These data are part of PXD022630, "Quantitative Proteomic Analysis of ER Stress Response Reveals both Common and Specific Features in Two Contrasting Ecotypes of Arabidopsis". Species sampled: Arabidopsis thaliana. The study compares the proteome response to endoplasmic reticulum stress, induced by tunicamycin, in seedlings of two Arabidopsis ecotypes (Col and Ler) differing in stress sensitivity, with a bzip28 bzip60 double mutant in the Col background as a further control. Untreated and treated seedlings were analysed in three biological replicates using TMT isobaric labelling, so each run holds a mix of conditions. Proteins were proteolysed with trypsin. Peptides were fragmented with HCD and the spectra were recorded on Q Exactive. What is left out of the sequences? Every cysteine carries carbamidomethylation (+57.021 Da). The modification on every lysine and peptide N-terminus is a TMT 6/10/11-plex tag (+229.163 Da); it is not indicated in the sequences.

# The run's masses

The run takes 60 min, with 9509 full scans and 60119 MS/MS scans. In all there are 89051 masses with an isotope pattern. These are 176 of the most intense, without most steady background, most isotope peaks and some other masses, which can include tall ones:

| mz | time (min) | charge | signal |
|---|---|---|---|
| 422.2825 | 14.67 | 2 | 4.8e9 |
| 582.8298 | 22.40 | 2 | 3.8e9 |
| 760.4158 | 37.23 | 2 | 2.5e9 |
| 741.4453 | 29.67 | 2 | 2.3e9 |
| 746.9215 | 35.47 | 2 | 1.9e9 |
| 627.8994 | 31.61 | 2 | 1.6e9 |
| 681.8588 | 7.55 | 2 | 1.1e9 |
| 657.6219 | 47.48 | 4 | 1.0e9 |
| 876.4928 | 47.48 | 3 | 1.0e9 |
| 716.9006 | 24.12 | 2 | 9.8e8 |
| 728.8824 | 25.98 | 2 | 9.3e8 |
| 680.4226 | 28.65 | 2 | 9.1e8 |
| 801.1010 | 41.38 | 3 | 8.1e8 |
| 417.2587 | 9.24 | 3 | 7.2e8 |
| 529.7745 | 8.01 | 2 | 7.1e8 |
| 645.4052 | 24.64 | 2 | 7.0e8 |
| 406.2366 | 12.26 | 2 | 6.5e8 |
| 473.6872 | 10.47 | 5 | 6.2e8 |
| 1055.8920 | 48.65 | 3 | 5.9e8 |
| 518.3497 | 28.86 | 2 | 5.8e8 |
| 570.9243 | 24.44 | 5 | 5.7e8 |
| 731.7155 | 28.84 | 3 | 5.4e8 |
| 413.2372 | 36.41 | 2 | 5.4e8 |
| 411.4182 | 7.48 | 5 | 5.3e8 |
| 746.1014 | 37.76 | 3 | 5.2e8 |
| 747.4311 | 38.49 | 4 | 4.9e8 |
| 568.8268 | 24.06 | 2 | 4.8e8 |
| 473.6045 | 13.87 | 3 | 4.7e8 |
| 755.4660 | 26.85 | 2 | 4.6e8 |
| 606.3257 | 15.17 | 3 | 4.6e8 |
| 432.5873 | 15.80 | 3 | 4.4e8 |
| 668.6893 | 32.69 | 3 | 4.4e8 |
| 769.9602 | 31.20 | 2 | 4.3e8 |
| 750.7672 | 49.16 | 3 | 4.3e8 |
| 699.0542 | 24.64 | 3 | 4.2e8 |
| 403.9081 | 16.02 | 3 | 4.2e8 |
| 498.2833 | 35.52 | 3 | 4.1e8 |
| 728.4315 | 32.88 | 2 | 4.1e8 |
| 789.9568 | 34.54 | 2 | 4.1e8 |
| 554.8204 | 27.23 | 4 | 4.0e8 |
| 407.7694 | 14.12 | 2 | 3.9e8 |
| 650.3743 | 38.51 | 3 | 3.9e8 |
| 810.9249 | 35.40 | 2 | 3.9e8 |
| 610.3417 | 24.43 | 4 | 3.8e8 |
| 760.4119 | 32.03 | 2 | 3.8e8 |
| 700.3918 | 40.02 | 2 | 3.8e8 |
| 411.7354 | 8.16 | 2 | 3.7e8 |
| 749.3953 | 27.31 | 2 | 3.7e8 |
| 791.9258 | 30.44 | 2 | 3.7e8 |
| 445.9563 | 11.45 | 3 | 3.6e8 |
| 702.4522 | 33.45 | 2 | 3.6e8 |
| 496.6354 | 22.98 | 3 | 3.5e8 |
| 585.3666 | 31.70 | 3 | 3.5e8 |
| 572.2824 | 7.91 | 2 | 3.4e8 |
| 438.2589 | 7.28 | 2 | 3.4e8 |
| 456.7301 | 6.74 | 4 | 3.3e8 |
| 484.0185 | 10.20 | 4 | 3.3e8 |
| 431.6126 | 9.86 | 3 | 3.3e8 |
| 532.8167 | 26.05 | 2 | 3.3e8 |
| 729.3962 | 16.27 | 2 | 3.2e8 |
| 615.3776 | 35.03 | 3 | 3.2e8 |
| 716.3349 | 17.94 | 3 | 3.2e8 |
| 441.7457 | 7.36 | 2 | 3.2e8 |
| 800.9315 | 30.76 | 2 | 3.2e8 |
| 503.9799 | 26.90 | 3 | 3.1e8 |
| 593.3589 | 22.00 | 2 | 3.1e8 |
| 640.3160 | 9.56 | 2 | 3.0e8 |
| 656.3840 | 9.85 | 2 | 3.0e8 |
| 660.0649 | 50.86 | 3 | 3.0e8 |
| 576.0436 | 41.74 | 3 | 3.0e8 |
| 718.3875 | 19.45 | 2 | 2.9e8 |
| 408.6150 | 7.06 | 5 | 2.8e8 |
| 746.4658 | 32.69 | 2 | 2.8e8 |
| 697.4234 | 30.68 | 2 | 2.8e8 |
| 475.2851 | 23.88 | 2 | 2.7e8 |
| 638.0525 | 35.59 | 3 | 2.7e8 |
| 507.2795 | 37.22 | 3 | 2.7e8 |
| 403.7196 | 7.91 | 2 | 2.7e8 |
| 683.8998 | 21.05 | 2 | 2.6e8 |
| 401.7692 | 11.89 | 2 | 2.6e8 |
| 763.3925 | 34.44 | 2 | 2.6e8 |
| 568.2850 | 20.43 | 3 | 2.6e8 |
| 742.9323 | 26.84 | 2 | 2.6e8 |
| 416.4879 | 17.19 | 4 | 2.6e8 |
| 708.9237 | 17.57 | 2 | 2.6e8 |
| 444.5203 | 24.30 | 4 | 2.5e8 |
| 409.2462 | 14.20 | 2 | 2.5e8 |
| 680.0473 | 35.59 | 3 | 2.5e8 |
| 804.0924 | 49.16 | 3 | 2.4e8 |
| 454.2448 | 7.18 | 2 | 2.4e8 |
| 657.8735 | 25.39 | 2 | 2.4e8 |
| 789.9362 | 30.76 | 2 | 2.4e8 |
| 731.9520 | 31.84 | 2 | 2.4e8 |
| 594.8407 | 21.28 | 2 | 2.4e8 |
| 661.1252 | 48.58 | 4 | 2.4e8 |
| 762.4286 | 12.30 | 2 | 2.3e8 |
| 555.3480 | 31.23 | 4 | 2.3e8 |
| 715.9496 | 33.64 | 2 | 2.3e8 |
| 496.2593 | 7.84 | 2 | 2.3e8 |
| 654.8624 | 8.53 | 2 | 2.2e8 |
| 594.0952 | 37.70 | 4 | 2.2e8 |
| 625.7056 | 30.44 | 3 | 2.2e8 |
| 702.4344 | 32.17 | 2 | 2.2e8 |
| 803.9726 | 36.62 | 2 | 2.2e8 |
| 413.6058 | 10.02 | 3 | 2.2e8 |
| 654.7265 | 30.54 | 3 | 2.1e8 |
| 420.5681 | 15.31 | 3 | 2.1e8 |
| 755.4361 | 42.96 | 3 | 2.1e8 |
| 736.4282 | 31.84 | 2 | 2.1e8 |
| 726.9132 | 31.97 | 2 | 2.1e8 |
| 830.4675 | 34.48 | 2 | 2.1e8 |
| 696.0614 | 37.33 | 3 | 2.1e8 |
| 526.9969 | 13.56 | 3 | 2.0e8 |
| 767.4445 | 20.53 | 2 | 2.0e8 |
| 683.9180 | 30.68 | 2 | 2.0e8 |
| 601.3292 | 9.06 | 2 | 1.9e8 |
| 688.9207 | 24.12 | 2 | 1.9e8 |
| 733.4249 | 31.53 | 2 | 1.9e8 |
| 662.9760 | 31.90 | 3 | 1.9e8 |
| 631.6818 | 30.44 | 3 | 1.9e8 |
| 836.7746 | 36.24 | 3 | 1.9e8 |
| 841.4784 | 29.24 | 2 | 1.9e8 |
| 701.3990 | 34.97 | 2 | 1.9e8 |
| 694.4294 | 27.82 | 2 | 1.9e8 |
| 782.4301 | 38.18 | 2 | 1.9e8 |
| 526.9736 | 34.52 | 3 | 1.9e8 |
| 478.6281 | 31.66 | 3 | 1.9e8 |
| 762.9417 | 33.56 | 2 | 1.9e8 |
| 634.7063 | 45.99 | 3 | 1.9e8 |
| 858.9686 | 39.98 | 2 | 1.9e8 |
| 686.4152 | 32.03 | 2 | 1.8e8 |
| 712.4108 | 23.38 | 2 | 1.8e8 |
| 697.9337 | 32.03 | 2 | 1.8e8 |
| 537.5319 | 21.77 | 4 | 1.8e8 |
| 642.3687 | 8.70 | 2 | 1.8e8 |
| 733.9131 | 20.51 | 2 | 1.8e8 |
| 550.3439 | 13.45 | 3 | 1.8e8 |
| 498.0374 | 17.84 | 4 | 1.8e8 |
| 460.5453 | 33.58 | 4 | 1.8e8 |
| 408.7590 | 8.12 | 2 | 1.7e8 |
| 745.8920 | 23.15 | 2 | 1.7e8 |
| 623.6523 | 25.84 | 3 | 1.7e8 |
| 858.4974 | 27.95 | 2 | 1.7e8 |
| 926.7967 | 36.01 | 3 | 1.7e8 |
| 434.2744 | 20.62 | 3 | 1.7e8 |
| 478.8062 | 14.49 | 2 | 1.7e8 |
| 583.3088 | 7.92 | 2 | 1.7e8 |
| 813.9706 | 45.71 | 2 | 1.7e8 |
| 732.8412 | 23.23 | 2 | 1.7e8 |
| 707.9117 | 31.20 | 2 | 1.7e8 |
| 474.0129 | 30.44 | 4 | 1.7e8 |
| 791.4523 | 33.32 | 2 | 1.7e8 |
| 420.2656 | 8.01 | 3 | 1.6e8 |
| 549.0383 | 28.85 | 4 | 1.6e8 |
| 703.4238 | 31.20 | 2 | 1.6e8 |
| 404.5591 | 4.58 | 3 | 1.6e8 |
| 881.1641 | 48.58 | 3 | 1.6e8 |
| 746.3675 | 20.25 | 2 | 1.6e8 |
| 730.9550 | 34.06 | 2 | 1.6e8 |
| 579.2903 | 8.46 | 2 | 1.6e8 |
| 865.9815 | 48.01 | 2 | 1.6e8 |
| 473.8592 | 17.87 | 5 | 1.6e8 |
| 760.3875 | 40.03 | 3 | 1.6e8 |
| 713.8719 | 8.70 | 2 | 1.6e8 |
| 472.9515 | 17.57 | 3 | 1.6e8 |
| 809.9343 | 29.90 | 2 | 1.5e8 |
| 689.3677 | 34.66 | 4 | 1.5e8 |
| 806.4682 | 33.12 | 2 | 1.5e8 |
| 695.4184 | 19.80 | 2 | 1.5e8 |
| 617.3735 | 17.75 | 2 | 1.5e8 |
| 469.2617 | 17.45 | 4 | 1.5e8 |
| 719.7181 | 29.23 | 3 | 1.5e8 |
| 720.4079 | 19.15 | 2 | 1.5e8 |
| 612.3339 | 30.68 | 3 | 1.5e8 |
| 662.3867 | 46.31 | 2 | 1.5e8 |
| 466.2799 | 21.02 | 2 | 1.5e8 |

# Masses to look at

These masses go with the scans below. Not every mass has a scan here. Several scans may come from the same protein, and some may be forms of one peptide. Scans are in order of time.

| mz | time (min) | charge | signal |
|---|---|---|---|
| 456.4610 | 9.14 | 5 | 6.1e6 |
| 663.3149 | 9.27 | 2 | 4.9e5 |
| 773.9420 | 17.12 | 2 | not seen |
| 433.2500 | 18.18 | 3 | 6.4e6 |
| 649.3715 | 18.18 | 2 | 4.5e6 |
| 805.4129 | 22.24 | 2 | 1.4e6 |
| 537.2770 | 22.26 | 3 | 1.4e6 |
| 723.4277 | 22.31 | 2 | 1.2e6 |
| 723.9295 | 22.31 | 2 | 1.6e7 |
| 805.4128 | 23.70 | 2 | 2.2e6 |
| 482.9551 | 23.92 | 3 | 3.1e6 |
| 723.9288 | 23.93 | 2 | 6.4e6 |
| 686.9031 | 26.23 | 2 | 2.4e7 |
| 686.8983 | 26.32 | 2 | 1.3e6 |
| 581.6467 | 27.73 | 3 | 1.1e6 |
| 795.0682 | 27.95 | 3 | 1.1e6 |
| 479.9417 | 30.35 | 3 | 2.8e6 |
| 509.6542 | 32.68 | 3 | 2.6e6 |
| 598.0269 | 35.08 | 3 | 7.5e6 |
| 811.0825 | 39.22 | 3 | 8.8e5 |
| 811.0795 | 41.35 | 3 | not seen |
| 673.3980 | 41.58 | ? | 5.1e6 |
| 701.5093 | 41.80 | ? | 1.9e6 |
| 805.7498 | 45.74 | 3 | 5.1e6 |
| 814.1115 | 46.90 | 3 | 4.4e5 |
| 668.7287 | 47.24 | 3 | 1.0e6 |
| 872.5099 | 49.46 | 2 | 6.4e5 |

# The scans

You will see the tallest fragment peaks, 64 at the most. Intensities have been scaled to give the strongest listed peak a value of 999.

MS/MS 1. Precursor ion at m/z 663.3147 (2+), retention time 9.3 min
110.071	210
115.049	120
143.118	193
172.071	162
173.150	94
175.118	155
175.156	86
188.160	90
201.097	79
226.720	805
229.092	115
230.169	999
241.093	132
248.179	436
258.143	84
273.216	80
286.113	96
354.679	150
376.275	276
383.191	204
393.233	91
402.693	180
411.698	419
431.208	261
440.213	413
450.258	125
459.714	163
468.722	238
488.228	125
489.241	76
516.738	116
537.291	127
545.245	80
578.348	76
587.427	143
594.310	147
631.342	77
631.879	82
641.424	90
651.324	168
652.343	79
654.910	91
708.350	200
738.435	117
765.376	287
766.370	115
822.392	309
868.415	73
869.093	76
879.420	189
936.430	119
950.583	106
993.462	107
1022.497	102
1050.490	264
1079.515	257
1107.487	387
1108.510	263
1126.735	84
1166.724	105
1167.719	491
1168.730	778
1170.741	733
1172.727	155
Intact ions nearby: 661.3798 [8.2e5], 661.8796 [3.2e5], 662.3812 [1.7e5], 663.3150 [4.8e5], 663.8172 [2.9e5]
ID: YGSGGGGGGGGGGLS (prob. 99%)
Peak annotations:
  393.233 b_1
  450.258 b_2
  537.291 b_3
  594.310 b_4
  651.324 b_5
  708.350 b_6
  765.376 b_7
  822.392 b_8
  879.420 b_9
  936.430 b_10
  993.462 b_11
  1050.490 b_12
  1107.487 b_13
  258.143 y_3-18
  1022.497 a_12
  1079.515 a_13
  230.169 whole tag
  766.370 b_7 13C

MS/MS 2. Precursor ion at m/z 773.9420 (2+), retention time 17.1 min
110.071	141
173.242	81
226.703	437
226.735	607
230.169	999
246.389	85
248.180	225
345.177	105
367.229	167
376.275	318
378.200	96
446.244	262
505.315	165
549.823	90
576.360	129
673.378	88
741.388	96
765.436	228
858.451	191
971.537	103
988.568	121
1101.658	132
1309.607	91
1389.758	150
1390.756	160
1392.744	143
ID: SELGNQLAEK (prob. 99%)
Peak annotations:
  376.275 y_1
  505.315 y_2
  576.360 y_3
  988.568 y_7
  1101.658 y_8
  446.244 b_2
  858.451 b_6
  971.537 b_7
  765.436 prec-17^2
  230.169 whole tag

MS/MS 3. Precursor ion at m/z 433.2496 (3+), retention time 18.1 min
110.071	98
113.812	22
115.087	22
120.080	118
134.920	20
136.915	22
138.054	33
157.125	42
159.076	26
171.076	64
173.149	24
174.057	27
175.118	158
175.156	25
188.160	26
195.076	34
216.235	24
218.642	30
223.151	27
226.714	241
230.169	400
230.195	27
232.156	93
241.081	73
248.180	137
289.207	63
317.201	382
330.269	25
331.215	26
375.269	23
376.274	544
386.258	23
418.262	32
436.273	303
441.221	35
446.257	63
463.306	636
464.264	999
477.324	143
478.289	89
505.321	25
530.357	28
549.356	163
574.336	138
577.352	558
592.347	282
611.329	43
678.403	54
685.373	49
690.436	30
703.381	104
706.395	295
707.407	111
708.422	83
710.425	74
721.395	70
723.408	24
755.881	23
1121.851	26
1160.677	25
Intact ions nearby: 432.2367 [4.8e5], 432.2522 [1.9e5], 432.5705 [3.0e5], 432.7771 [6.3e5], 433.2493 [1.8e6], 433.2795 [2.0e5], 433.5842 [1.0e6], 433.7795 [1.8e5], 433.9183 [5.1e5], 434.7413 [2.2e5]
ID: SFIEESK (prob. 99%)
Peak annotations:
  376.274 y_1
  463.306 y_2
  232.156 y_2^2
  592.347 y_3
  721.395 y_4
  317.201 b_1
  464.264 b_2
  577.352 b_3
  706.395 b_4
  223.151 y_2-18^2
  574.336 y_3-18
  703.381 y_4-18
  446.257 b_2-18
  289.207 a_1
  436.273 a_2
  549.356 a_3
  678.403 a_4
  120.080 imm(F)
  230.169 whole tag
  707.407 b_4 13C
  708.422 b_4 13C2

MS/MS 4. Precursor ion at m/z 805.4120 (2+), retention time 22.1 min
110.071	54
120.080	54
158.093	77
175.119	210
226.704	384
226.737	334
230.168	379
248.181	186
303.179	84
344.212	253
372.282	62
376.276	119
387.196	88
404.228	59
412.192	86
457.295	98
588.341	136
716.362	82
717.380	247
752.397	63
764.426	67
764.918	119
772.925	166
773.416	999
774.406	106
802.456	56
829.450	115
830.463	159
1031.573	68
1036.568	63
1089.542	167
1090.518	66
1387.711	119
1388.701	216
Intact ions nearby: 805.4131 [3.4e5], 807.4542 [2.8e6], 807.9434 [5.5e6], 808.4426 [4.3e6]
ID: NIMEITQM[Oxidation]TGAR (prob. 99%)
Peak annotations:
  175.119 y_1
  303.179 y_3
  404.228 y_4
  344.212 b_1
  457.295 b_2
  588.341 b_3
  717.380 b_4
  830.463 b_5
  158.093 y_1-17
  387.196 y_4-17
  716.362 y_7-64
  829.450 y_8-64
  1089.542 y_10-64
  773.416 prec-64^2
  230.168 whole tag

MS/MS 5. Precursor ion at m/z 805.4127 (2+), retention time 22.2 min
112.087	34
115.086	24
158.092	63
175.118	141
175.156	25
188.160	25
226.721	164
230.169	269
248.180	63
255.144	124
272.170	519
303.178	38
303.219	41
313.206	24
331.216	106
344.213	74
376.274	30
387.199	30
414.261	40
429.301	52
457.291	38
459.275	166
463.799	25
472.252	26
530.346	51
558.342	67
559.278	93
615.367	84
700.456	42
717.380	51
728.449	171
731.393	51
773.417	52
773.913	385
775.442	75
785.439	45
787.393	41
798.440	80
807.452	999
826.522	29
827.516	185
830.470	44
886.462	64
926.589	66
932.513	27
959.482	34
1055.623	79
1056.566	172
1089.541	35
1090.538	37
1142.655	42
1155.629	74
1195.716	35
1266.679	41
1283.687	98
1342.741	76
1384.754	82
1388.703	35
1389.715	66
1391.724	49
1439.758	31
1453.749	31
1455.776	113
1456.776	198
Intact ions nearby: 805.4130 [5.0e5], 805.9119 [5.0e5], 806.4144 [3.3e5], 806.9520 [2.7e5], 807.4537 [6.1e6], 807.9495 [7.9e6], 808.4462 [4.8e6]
The same precursor as scan 4 and at about the same time. Recurring here: scan 4's b_1, b_2, b_4, b_5, y_1 and y_3.
ID: NIMEITQM[Oxidation]TGAR (prob. 90%)
Peak annotations:
  175.118 y_1
  303.178 y_3
  344.213 b_1
  457.291 b_2
  717.380 b_4
  830.470 b_5
  158.092 y_1-17
  387.199 y_4-17
  1089.541 y_10-64
  429.301 a_2
  773.417 prec-64^2
  112.087 imm(R-17)
  230.169 whole tag
  1090.538 y_10-64 13C

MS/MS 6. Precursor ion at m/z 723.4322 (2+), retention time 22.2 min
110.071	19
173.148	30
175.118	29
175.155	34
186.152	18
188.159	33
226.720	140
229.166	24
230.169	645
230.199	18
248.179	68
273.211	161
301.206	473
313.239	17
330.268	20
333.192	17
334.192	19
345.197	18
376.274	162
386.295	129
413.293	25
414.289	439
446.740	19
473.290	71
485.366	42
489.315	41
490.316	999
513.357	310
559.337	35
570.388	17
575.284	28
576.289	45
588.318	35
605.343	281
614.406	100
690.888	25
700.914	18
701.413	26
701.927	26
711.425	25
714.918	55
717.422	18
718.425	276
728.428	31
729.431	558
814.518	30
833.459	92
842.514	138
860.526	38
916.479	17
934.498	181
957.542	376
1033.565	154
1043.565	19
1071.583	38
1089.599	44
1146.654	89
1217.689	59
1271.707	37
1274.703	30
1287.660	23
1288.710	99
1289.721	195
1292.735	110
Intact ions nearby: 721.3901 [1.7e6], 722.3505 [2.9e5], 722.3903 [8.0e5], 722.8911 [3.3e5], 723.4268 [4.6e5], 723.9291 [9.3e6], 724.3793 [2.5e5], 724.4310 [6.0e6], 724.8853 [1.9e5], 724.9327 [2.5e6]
ID: AIVTDLNNK (prob. 90%)
Peak annotations:
  376.274 y_1
  490.316 y_2
  301.206 b_1
  414.289 b_2
  513.357 b_3
  614.406 b_4
  729.431 b_5
  842.514 b_6
  473.290 y_2-17
  711.425 b_5-18
  273.211 a_1
  386.295 a_2
  485.366 a_3
  814.518 a_6
  714.918 prec-17^2
  230.169 whole tag

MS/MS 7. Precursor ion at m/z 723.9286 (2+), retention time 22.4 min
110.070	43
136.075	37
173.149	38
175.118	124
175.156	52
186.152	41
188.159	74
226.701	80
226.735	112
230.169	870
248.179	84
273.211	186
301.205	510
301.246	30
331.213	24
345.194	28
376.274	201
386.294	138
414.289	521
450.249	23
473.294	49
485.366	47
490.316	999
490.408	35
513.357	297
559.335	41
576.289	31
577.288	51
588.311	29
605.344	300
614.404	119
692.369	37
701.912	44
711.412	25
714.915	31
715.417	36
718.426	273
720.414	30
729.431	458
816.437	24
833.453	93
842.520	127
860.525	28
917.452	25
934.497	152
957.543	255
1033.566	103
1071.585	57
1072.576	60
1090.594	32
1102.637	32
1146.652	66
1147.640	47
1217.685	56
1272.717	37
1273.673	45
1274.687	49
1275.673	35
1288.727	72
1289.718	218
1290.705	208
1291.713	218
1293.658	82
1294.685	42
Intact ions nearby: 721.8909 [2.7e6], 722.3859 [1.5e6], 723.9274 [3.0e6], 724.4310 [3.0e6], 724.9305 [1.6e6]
Against scan 6, the neutral mass is about 0.99 Da heavier. Shared peaks include that scan's b_1, b_2, b_3, b_4, b_5, b_6, y_1 and y_2.
ID: AIVTDLN[Deamidated]NK (prob. 99%)
Peak annotations:
  376.274 y_1
  490.316 y_2
  605.344 y_3
  718.426 y_4
  833.453 y_5
  934.497 y_6
  1033.566 y_7
  1146.652 y_8
  301.205 b_1
  414.289 b_2
  513.357 b_3
  614.404 b_4
  729.431 b_5
  842.520 b_6
  957.543 b_7
  1071.585 b_8
  473.294 y_2-17
  588.311 y_3-17
  273.211 a_1
  386.294 a_2
  485.366 a_3
  715.417 prec-17^2
  230.169 whole tag
  1072.576 b_8 13C
  1147.640 y_8 13C

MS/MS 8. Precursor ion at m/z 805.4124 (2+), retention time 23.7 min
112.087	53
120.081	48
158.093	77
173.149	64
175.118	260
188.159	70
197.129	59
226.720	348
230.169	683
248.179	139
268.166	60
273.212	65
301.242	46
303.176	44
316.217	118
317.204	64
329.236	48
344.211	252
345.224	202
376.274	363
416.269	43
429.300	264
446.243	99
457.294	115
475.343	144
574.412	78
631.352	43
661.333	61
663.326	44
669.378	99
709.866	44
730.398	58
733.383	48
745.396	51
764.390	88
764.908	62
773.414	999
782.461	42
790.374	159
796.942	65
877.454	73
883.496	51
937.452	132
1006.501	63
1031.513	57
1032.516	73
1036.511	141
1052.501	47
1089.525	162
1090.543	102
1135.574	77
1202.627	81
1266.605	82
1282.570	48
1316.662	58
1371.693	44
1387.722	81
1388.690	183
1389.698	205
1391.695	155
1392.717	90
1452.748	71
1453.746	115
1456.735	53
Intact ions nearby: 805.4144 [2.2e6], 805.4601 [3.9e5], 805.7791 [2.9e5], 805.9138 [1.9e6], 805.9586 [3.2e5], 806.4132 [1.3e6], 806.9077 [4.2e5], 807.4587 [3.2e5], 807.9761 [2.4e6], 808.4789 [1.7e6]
The same precursor as scan 5, but 2 min later. A modification may sit on another residue here, which would move the fragments between the two sites. The peaks in common include scan 5's b_1, b_2, y_1 and y_3.
ID: NIM[Oxidation]EITQMTGAR (prob. 99%)
Peak annotations:
  175.118 y_1
  303.176 y_3
  663.326 y_6
  877.454 y_8
  1006.501 y_9
  1266.605 y_11
  344.211 b_1
  457.294 b_2
  733.383 b_4
  158.093 y_1-17
  1089.525 y_10-64
  1202.627 y_11-64
  669.378 b_4-64
  782.461 b_5-64
  883.496 b_6-64
  1371.693 b_11-64
  316.217 a_1
  429.300 a_2
  773.414 prec-64^2
  112.087 imm(R-17)
  230.169 whole tag
  1090.543 y_10-64 13C

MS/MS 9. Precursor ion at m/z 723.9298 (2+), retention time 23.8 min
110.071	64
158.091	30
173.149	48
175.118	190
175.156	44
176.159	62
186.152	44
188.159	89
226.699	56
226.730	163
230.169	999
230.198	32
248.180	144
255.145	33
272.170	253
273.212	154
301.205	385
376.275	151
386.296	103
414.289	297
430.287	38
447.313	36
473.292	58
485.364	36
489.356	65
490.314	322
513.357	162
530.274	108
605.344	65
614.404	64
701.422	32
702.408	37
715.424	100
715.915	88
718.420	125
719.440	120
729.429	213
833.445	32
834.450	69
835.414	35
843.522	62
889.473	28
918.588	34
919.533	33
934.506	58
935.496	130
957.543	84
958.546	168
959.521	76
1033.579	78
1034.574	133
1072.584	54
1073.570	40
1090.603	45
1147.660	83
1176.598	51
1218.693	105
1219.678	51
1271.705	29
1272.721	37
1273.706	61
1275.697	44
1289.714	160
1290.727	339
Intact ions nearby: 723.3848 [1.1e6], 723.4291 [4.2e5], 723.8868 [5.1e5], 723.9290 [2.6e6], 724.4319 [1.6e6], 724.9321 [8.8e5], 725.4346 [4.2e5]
Same precursor as scan 7. The peaks in common include scan 7's b_7, y_1, y_2, y_3, y_4, y_5, y_6 and y_7.
ID: AIVTDLN[Deamidated]NK (prob. 99%)
Peak annotations:
  376.275 y_1
  490.314 y_2
  605.344 y_3
  718.420 y_4
  833.445 y_5
  934.506 y_6
  1033.579 y_7
  301.205 b_1
  414.289 b_2
  513.357 b_3
  614.404 b_4
  729.429 b_5
  957.543 b_7
  473.292 y_2-17
  273.212 a_1
  386.296 a_2
  485.364 a_3
  715.424 prec-17^2
  230.169 whole tag
  715.915 prec-17^2 13C

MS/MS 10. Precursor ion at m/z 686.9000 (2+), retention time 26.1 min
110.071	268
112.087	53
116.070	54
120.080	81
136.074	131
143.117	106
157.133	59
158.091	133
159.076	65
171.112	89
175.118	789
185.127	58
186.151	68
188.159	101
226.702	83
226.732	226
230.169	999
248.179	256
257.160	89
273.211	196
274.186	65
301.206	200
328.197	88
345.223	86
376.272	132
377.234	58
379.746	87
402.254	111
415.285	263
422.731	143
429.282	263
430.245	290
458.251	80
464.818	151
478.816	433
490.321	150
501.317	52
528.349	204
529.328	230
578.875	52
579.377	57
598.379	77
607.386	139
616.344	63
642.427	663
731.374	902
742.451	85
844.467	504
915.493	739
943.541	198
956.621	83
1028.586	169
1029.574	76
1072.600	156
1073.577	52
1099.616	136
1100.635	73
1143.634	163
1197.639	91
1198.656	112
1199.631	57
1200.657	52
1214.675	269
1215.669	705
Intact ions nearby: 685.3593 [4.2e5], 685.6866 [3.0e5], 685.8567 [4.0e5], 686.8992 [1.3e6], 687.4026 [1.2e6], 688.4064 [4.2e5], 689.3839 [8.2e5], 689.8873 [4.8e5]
ID: AEVSDIAIAVR (prob. 99%)
Peak annotations:
  175.118 y_1
  274.186 y_2
  345.223 y_3
  642.427 y_6
  943.541 y_9
  1072.600 y_10
  301.206 b_1
  430.245 b_2
  529.328 b_3
  616.344 b_4
  731.374 b_5
  844.467 b_6
  915.493 b_7
  1028.586 b_8
  1099.616 b_9
  1198.656 b_10
  158.091 y_1-17
  257.160 y_2-17
  328.197 y_3-17
  273.211 a_1
  402.254 a_2
  501.317 a_3
  143.117 int AV-28
  157.133 int IA-28
  171.112 int AV
  185.127 int IA
  112.087 imm(R-17)
  230.169 whole tag
  1029.574 b_8 13C
  1100.635 b_9 13C

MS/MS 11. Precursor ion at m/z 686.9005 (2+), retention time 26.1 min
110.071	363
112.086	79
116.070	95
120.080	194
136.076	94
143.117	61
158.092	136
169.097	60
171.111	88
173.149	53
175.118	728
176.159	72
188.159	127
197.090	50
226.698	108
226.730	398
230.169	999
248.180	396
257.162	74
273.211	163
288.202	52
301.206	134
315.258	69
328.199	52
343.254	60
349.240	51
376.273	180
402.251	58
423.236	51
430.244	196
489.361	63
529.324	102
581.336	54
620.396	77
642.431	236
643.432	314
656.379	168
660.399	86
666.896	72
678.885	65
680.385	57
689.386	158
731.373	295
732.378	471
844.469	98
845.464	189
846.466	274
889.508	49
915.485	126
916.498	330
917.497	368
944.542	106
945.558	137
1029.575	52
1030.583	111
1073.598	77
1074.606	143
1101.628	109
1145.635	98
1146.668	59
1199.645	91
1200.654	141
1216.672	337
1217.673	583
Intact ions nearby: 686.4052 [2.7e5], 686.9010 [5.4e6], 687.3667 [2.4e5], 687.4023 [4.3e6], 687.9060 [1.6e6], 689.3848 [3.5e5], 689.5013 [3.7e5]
Same precursor as scan 10 and at about the same time. The peaks in common include scan 10's b_1, b_2, b_3, b_5, b_6, b_7, y_1 and y_6.
ID: AEVSDIAIAVR (prob. 99%)
Peak annotations:
  175.118 y_1
  642.431 y_6
  301.206 b_1
  430.244 b_2
  529.324 b_3
  731.373 b_5
  844.469 b_6
  915.485 b_7
  158.092 y_1-17
  257.162 y_2-17
  328.199 y_3-17
  273.211 a_1
  402.251 a_2
  112.086 imm(R-17)
  230.169 whole tag

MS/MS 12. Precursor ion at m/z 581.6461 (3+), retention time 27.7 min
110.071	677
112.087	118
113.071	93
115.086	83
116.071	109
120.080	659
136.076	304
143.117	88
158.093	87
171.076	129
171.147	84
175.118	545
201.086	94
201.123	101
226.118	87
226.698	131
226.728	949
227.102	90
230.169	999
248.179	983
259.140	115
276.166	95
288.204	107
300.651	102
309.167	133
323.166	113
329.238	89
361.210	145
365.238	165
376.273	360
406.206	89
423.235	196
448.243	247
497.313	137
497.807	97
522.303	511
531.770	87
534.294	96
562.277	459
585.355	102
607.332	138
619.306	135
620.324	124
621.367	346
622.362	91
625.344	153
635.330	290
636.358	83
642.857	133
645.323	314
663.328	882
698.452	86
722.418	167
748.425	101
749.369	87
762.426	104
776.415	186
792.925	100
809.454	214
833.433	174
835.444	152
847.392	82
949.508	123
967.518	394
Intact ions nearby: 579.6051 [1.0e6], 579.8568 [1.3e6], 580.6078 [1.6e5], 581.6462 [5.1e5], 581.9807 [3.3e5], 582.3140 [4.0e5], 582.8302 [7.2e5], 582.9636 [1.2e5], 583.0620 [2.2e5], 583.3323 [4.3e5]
ID: MSNTLGTSTVVFTR (prob. 99%)
Peak annotations:
  175.118 y_1
  276.166 y_2
  423.235 y_3
  522.303 y_4
  621.367 y_5
  722.418 y_6
  809.454 y_7
  967.518 y_9
  361.210 b_1
  448.243 b_2
  562.277 b_3
  663.328 b_4
  776.415 b_5
  833.433 b_6
  158.093 y_1-17
  259.140 y_2-17
  406.206 y_3-17
  949.508 y_9-18
  645.323 b_4-18
  534.294 a_3
  635.330 a_4
  748.425 a_5
  201.123 int TV
  112.087 imm(R-17)
  120.080 imm(F)
  230.169 whole tag
  622.362 y_5 13C

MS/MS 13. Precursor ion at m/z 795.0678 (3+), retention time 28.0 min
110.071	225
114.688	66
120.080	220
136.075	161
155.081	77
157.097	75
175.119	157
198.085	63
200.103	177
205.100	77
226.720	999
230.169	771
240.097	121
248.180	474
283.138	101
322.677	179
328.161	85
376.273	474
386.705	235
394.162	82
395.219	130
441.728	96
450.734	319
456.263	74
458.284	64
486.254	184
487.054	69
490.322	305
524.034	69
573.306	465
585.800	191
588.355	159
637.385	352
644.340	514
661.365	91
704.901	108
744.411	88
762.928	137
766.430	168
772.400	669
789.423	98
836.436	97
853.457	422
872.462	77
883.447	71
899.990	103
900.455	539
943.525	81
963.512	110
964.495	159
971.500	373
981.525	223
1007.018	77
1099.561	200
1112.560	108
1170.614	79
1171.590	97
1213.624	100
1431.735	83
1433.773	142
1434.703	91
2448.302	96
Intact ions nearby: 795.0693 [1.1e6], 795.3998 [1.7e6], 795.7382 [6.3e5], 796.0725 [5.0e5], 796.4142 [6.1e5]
ID: LDDAQQAQATMQSEFNK (prob. 99%)
Peak annotations:
  376.273 y_1
  490.322 y_2
  637.385 y_3
  766.430 y_4
  853.457 y_5
  981.525 y_6
  1112.560 y_7
  1213.624 y_8
  458.284 b_2
  573.306 b_3
  644.340 b_4
  772.400 b_5
  900.455 b_6
  971.500 b_7
  1099.561 b_8
  1170.614 b_9
  836.436 y_5-17
  963.512 y_6-18
  964.495 y_6-17
  883.447 b_6-17
  744.411 a_5
  872.462 a_6
  200.103 int AQ
  328.161 int AQQ
  120.080 imm(F)
  230.169 whole tag

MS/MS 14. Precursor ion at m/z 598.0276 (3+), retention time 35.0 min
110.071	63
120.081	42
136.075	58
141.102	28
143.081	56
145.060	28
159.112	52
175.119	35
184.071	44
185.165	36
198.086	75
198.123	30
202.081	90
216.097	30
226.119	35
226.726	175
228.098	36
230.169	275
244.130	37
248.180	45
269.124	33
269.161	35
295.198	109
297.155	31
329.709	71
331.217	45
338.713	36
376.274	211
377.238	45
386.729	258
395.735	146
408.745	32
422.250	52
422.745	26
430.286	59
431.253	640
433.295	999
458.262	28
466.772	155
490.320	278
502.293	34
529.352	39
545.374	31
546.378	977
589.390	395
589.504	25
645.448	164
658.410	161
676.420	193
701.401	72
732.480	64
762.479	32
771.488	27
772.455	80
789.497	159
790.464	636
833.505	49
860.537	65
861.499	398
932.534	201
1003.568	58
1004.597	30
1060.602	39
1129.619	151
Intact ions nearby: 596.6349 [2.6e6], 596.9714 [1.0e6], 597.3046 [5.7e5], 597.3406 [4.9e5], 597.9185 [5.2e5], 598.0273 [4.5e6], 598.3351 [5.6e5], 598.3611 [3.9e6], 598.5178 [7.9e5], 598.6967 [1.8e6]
ID: FLVSNAAAGSVIGK (prob. 99%)
Peak annotations:
  376.274 y_1
  433.295 y_2
  546.378 y_3
  645.448 y_4
  732.480 y_5
  789.497 y_6
  860.537 y_7
  377.238 b_1
  490.320 b_2
  589.390 b_3
  676.420 b_4
  790.464 b_5
  861.499 b_6
  932.534 b_7
  1003.568 b_8
  1060.602 b_9
  529.352 y_3-17
  771.488 y_6-18
  658.410 b_4-18
  772.455 b_5-18
  1129.619 b_10-18
  762.479 a_5
  833.505 a_6
  143.081 int AA
  145.060 int GS
  184.071 int SN-18
  198.086 int AGS-18
  202.081 int SN
  216.097 int AGS
  226.119 int GSV-18
  244.130 int GSV
  120.081 imm(F)
  230.169 whole tag

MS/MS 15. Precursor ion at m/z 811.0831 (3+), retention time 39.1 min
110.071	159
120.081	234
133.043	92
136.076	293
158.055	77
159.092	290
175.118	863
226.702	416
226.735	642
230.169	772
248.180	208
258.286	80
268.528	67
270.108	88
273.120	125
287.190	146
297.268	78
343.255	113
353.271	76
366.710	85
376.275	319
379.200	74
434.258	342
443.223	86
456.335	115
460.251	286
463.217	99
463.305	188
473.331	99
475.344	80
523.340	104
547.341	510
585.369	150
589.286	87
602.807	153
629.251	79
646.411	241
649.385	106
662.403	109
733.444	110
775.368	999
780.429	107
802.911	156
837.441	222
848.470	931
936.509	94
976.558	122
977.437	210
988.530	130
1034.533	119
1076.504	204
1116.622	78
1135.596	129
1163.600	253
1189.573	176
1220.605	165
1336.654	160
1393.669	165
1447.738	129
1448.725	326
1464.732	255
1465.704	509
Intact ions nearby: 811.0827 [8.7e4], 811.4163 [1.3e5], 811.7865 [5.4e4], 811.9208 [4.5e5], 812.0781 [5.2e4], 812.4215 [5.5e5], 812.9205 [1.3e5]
ID: LLEM[Oxidation]QQFGDTSVGMWSK (prob. 99%)
Peak annotations:
  376.275 y_1
  463.305 y_2
  649.385 y_3
  780.429 y_4
  837.441 y_5
  936.509 y_6
  343.255 b_1
  456.335 b_2
  585.369 b_3
  988.530 b_6
  1135.596 b_7
  460.251 y_6-17^2
  120.081 imm(F)
  159.092 imm(W)
  230.169 whole tag

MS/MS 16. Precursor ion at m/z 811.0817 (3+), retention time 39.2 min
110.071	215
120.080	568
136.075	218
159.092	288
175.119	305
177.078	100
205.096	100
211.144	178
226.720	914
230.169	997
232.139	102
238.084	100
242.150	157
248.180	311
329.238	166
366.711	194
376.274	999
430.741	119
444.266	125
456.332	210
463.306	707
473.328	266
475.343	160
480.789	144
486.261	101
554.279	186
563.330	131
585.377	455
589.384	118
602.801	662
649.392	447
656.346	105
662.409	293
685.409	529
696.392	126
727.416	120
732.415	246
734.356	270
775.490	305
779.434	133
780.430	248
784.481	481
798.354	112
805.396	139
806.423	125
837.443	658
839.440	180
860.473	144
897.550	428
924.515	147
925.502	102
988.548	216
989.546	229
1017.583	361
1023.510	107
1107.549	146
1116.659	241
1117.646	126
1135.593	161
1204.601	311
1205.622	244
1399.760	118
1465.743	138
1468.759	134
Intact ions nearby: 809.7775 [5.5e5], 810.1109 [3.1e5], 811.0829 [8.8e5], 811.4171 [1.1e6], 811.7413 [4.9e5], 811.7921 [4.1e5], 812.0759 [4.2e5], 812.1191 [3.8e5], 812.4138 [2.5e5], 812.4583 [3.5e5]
The same precursor as scan 15 and at about the same time. Recurring here: scan 15's b_3, b_6, b_7, y_1, y_2, y_3, y_4 and y_5.
ID: LLEM[Oxidation]QQFGDTSVGMWSK (prob. 99%)
Peak annotations:
  376.274 y_1
  463.306 y_2
  649.392 y_3
  780.430 y_4
  837.443 y_5
  456.332 b_2
  585.377 b_3
  732.415 b_4
  860.473 b_5
  988.548 b_6
  1135.593 b_7
  1107.549 y_8-17
  554.279 y_8-17^2
  805.396 prec-17^3
  120.080 imm(F)
  159.092 imm(W)
  230.169 whole tag
  989.546 b_6 13C

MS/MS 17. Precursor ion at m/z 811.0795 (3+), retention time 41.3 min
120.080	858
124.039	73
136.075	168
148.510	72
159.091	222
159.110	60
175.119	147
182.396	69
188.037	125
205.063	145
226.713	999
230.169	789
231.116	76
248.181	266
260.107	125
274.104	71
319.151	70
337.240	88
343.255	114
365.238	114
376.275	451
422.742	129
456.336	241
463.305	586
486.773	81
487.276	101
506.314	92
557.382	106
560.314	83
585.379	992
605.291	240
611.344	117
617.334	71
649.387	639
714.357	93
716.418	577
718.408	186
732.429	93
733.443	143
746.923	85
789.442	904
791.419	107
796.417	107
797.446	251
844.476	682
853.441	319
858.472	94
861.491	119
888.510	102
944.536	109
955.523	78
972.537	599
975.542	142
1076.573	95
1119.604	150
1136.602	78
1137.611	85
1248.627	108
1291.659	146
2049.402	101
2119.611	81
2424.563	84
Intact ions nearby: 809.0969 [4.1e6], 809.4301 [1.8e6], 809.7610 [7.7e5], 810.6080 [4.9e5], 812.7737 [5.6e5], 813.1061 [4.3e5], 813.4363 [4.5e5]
The same precursor as scan 16, but 2 min later. A modification may sit on another residue here, which would move the fragments between the two sites. Recurring here: that scan's b_2, b_3, y_1, y_2 and y_3.
ID: LLEMQQFGDTSVGM[Oxidation]WSK (prob. 99%)
Peak annotations:
  376.275 y_1
  463.305 y_2
  649.387 y_3
  796.417 y_4
  853.441 y_5
  343.255 b_1
  456.336 b_2
  585.379 b_3
  716.418 b_4
  844.476 b_5
  972.537 b_6
  1119.604 b_7
  1291.659 b_9
  732.429 y_4-64
  789.442 y_5-64
  888.510 y_6-64
  975.542 y_7-64
  1248.627 y_10-64
  557.382 a_3
  944.536 a_6
  205.063 int GM[Oxidation]
  260.107 int MQ
  274.104 int GDT
  120.080 imm(F)
  159.091 imm(W)
  230.169 whole tag

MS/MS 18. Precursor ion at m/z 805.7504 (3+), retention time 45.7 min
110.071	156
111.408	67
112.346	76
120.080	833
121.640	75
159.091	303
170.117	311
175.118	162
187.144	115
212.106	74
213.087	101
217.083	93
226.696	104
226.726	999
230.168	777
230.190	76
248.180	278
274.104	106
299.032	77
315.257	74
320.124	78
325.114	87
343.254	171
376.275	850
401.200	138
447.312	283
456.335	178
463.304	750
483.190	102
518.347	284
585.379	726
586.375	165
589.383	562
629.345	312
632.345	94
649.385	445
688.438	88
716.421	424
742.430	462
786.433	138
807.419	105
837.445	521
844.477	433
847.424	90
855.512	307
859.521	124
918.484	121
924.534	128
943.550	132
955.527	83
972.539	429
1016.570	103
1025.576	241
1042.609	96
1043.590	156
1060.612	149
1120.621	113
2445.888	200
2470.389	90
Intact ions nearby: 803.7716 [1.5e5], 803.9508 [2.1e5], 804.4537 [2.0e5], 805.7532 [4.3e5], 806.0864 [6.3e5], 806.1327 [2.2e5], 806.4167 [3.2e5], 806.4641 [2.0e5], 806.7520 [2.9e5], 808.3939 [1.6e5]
Against scan 17, the neutral mass is about 15.99 Da lighter. Shared peaks include that scan's b_2, b_3, b_4, b_5, b_6, y_1, y_2 and y_3. Moved by the same mass: that scan's y_5 to 837.445.
ID: LLEMQQFGDTSVGMWSK (prob. 99%)
Peak annotations:
  376.275 y_1
  463.304 y_2
  649.385 y_3
  837.445 y_5
  343.254 b_1
  456.335 b_2
  585.379 b_3
  716.421 b_4
  844.477 b_5
  972.539 b_6
  315.257 a_1
  217.083 int DT
  274.104 int GDT
  320.124 int FGD
  120.080 imm(F)
  159.091 imm(W)
  230.168 whole tag
  586.375 b_3 13C

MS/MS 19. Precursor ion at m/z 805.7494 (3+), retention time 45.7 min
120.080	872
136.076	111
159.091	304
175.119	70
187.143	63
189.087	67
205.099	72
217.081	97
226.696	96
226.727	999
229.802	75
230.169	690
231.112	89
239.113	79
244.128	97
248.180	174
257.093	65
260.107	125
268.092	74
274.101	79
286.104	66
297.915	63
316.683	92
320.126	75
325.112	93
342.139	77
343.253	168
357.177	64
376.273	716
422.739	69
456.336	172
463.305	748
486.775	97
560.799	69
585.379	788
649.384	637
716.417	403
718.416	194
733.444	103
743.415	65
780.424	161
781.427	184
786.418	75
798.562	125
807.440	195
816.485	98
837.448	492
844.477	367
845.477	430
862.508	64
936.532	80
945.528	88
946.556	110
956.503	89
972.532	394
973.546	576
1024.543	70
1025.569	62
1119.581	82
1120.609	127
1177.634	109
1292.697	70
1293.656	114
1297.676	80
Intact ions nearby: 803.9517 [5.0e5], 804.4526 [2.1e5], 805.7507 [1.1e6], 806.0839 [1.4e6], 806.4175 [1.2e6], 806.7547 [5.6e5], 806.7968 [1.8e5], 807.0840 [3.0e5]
The same precursor as scan 18 and at about the same time. Recurring here: that scan's b_3, b_4, b_5, b_6, y_1, y_2, y_3 and y_5.
ID: LLEMQQFGDTSVGMWSK (prob. 99%)
Peak annotations:
  376.273 y_1
  463.305 y_2
  649.384 y_3
  780.424 y_4
  837.448 y_5
  343.253 b_1
  456.336 b_2
  585.379 b_3
  716.417 b_4
  844.477 b_5
  972.532 b_6
  316.683 y_3-17^2
  816.485 a_5
  189.087 int TS
  205.099 int FG
  217.081 int DT
  244.128 int SVG
  260.107 int MQ
  274.101 int GDT
  320.126 int FGD
  120.080 imm(F)
  159.091 imm(W)
  230.169 whole tag

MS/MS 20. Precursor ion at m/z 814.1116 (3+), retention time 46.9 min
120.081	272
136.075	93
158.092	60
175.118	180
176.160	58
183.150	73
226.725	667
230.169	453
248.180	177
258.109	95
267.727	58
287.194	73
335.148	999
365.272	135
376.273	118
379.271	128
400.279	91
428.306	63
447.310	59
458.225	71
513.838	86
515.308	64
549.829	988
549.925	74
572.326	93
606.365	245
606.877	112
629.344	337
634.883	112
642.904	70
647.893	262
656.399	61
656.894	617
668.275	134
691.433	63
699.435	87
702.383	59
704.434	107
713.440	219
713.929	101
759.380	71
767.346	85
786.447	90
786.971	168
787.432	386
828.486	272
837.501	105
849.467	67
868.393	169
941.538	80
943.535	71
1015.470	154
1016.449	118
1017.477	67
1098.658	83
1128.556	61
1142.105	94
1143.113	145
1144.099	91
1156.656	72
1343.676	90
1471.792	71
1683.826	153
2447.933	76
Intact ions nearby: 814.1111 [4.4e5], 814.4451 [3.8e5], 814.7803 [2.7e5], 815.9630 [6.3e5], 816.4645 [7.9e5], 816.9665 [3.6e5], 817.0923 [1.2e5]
ID: GLKPEDITIFTVFADCR (prob. 99%)
Peak annotations:
  175.118 y_1
  335.148 y_2
  668.275 y_5
  767.346 y_6
  868.393 y_7
  1015.470 y_8
  1128.556 y_9
  1683.826 y_14
  287.194 b_1
  400.279 b_2
  379.271 b_3^2
  1098.658 b_6
  549.829 b_6^2
  606.365 b_7^2
  656.894 b_8^2
  713.440 b_9^2
  786.971 b_10^2
  837.501 b_11^2
  158.092 y_1-17
  647.893 b_8-18^2
  704.434 b_9-18^2
  828.486 b_11-18^2
  120.081 imm(F)
  230.169 whole tag
  713.929 b_9^2 13C

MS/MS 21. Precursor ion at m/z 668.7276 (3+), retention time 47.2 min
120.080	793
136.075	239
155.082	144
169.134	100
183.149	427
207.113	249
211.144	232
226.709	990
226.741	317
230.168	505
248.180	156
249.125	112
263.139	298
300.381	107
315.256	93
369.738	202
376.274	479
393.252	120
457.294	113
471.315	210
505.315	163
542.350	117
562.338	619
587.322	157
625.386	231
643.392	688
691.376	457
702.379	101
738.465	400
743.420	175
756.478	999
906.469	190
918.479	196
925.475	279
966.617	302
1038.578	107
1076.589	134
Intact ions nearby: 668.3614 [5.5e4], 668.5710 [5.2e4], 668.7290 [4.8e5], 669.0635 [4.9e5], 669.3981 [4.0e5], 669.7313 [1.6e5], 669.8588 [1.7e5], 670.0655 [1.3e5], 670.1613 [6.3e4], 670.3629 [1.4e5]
ID: QLATLPILSFEGEK (prob. 99%)
Peak annotations:
  376.274 y_1
  505.315 y_2
  562.338 y_3
  691.376 y_4
  925.475 y_6
  1038.578 y_7
  471.315 b_2
  542.350 b_3
  643.392 b_4
  756.478 b_5
  966.617 b_7
  625.386 b_4-18
  738.465 b_5-18
  183.149 int LP-28
  211.144 int LP
  120.080 imm(F)
  230.168 whole tag

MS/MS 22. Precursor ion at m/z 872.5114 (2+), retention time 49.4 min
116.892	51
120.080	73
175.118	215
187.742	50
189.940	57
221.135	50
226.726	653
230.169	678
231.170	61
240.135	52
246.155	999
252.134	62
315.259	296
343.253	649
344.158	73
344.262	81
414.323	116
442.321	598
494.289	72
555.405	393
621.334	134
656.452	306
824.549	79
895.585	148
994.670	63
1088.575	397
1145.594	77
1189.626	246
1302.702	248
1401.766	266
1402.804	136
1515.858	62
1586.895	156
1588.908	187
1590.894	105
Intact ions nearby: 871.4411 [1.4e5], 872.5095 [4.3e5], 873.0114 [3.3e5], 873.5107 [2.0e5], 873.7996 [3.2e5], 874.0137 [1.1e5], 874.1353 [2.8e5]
ID: LVLTPAAVEFLN[Deamidated]AR (prob. 98%)
Peak annotations:
  175.118 y_1
  246.155 y_2
  621.334 y_5
  1088.575 y_10
  1189.626 y_11
  1302.702 y_12
  1401.766 y_13
  343.253 b_1
  442.321 b_2
  555.405 b_3
  656.452 b_4
  824.549 b_6
  895.585 b_7
  344.158 y_3-17
  315.259 a_1
  414.323 a_2
  240.135 int PAA
  120.080 imm(F)
  230.169 whole tag
  231.170 whole tag 13C
  344.262 b_1 13C

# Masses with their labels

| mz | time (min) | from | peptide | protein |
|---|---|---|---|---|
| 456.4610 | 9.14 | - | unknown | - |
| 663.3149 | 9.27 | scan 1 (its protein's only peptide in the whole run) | YGSGGGGGGGGGGLS | CSP4 (rests on one peptide) |
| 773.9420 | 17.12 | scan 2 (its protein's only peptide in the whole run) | SELGNQLAEK | DHHA1 domain protein (F4HRG2) (rests on one peptide) |
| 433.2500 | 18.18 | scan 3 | SFIEESK | BTR1 |
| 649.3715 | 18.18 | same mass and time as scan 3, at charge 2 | SFIEESK | BTR1 |
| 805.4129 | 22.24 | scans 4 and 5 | NIMEITQM[Oxidation]TGAR | BTR1 |
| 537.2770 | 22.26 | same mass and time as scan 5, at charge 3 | NIMEITQM[Oxidation]TGAR | BTR1 |
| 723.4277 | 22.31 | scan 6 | AIVTDLNNK | RPL4 |
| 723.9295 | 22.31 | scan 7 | AIVTDLN[Deamidated]NK | RPL4 |
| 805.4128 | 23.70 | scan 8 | NIM[Oxidation]EITQMTGAR | BTR1 |
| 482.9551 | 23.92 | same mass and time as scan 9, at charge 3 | AIVTDLN[Deamidated]NK | RPL4 |
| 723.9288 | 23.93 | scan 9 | AIVTDLN[Deamidated]NK | RPL4 |
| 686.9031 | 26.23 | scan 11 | AEVSDIAIAVR | PKP2 (or a close relative) |
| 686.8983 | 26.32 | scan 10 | AEVSDIAIAVR | PKP2 (or a close relative) |
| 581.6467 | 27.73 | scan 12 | MSNTLGTSTVVFTR | PKP2 |
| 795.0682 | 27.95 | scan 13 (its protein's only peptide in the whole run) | LDDAQQAQATMQSEFNK | NUA (rests on one peptide) |
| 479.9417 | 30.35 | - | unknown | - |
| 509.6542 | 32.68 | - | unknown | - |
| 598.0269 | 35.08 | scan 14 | FLVSNAAAGSVIGK | BTR1 |
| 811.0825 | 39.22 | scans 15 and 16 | LLEM[Oxidation]QQFGDTSVGMWSK | PKP2 |
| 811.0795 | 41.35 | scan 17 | LLEMQQFGDTSVGM[Oxidation]WSK | PKP2 |
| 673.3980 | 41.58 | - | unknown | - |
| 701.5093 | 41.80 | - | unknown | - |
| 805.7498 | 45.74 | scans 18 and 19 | LLEMQQFGDTSVGMWSK | PKP2 |
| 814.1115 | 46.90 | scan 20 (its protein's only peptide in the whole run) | GLKPEDITIFTVFADCR | DCR (rests on one peptide) |
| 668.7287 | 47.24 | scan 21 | QLATLPILSFEGEK | RPL4 |
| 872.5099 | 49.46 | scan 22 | LVLTPAAVEFLN[Deamidated]AR | RPL4 |

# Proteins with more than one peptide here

- Scans 3, 4, 5, 8 and 14: 3 peptides of Protein BTR1 (BTR1, Q9LZ82). These scans cover residues 39-52, 145-151 and 255-266 of its 313 residues.
- Scans 6, 7, 9, 21 and 22: 3 peptides of Large ribosomal subunit protein uL4c (RPL4, O50061). These scans cover residues 50-63, 86-94 and 247-260 of its 282 residues.
- Scans 10, 11, 12, 15, 16, 17, 18 and 19: 3 peptides of Plastidial pyruvate kinase 2 (PKP2, Q9FLW9). These scans cover residues 89-105, 398-408 and 472-485 of its 579 residues. 1 of the peptides could also come from a close relative.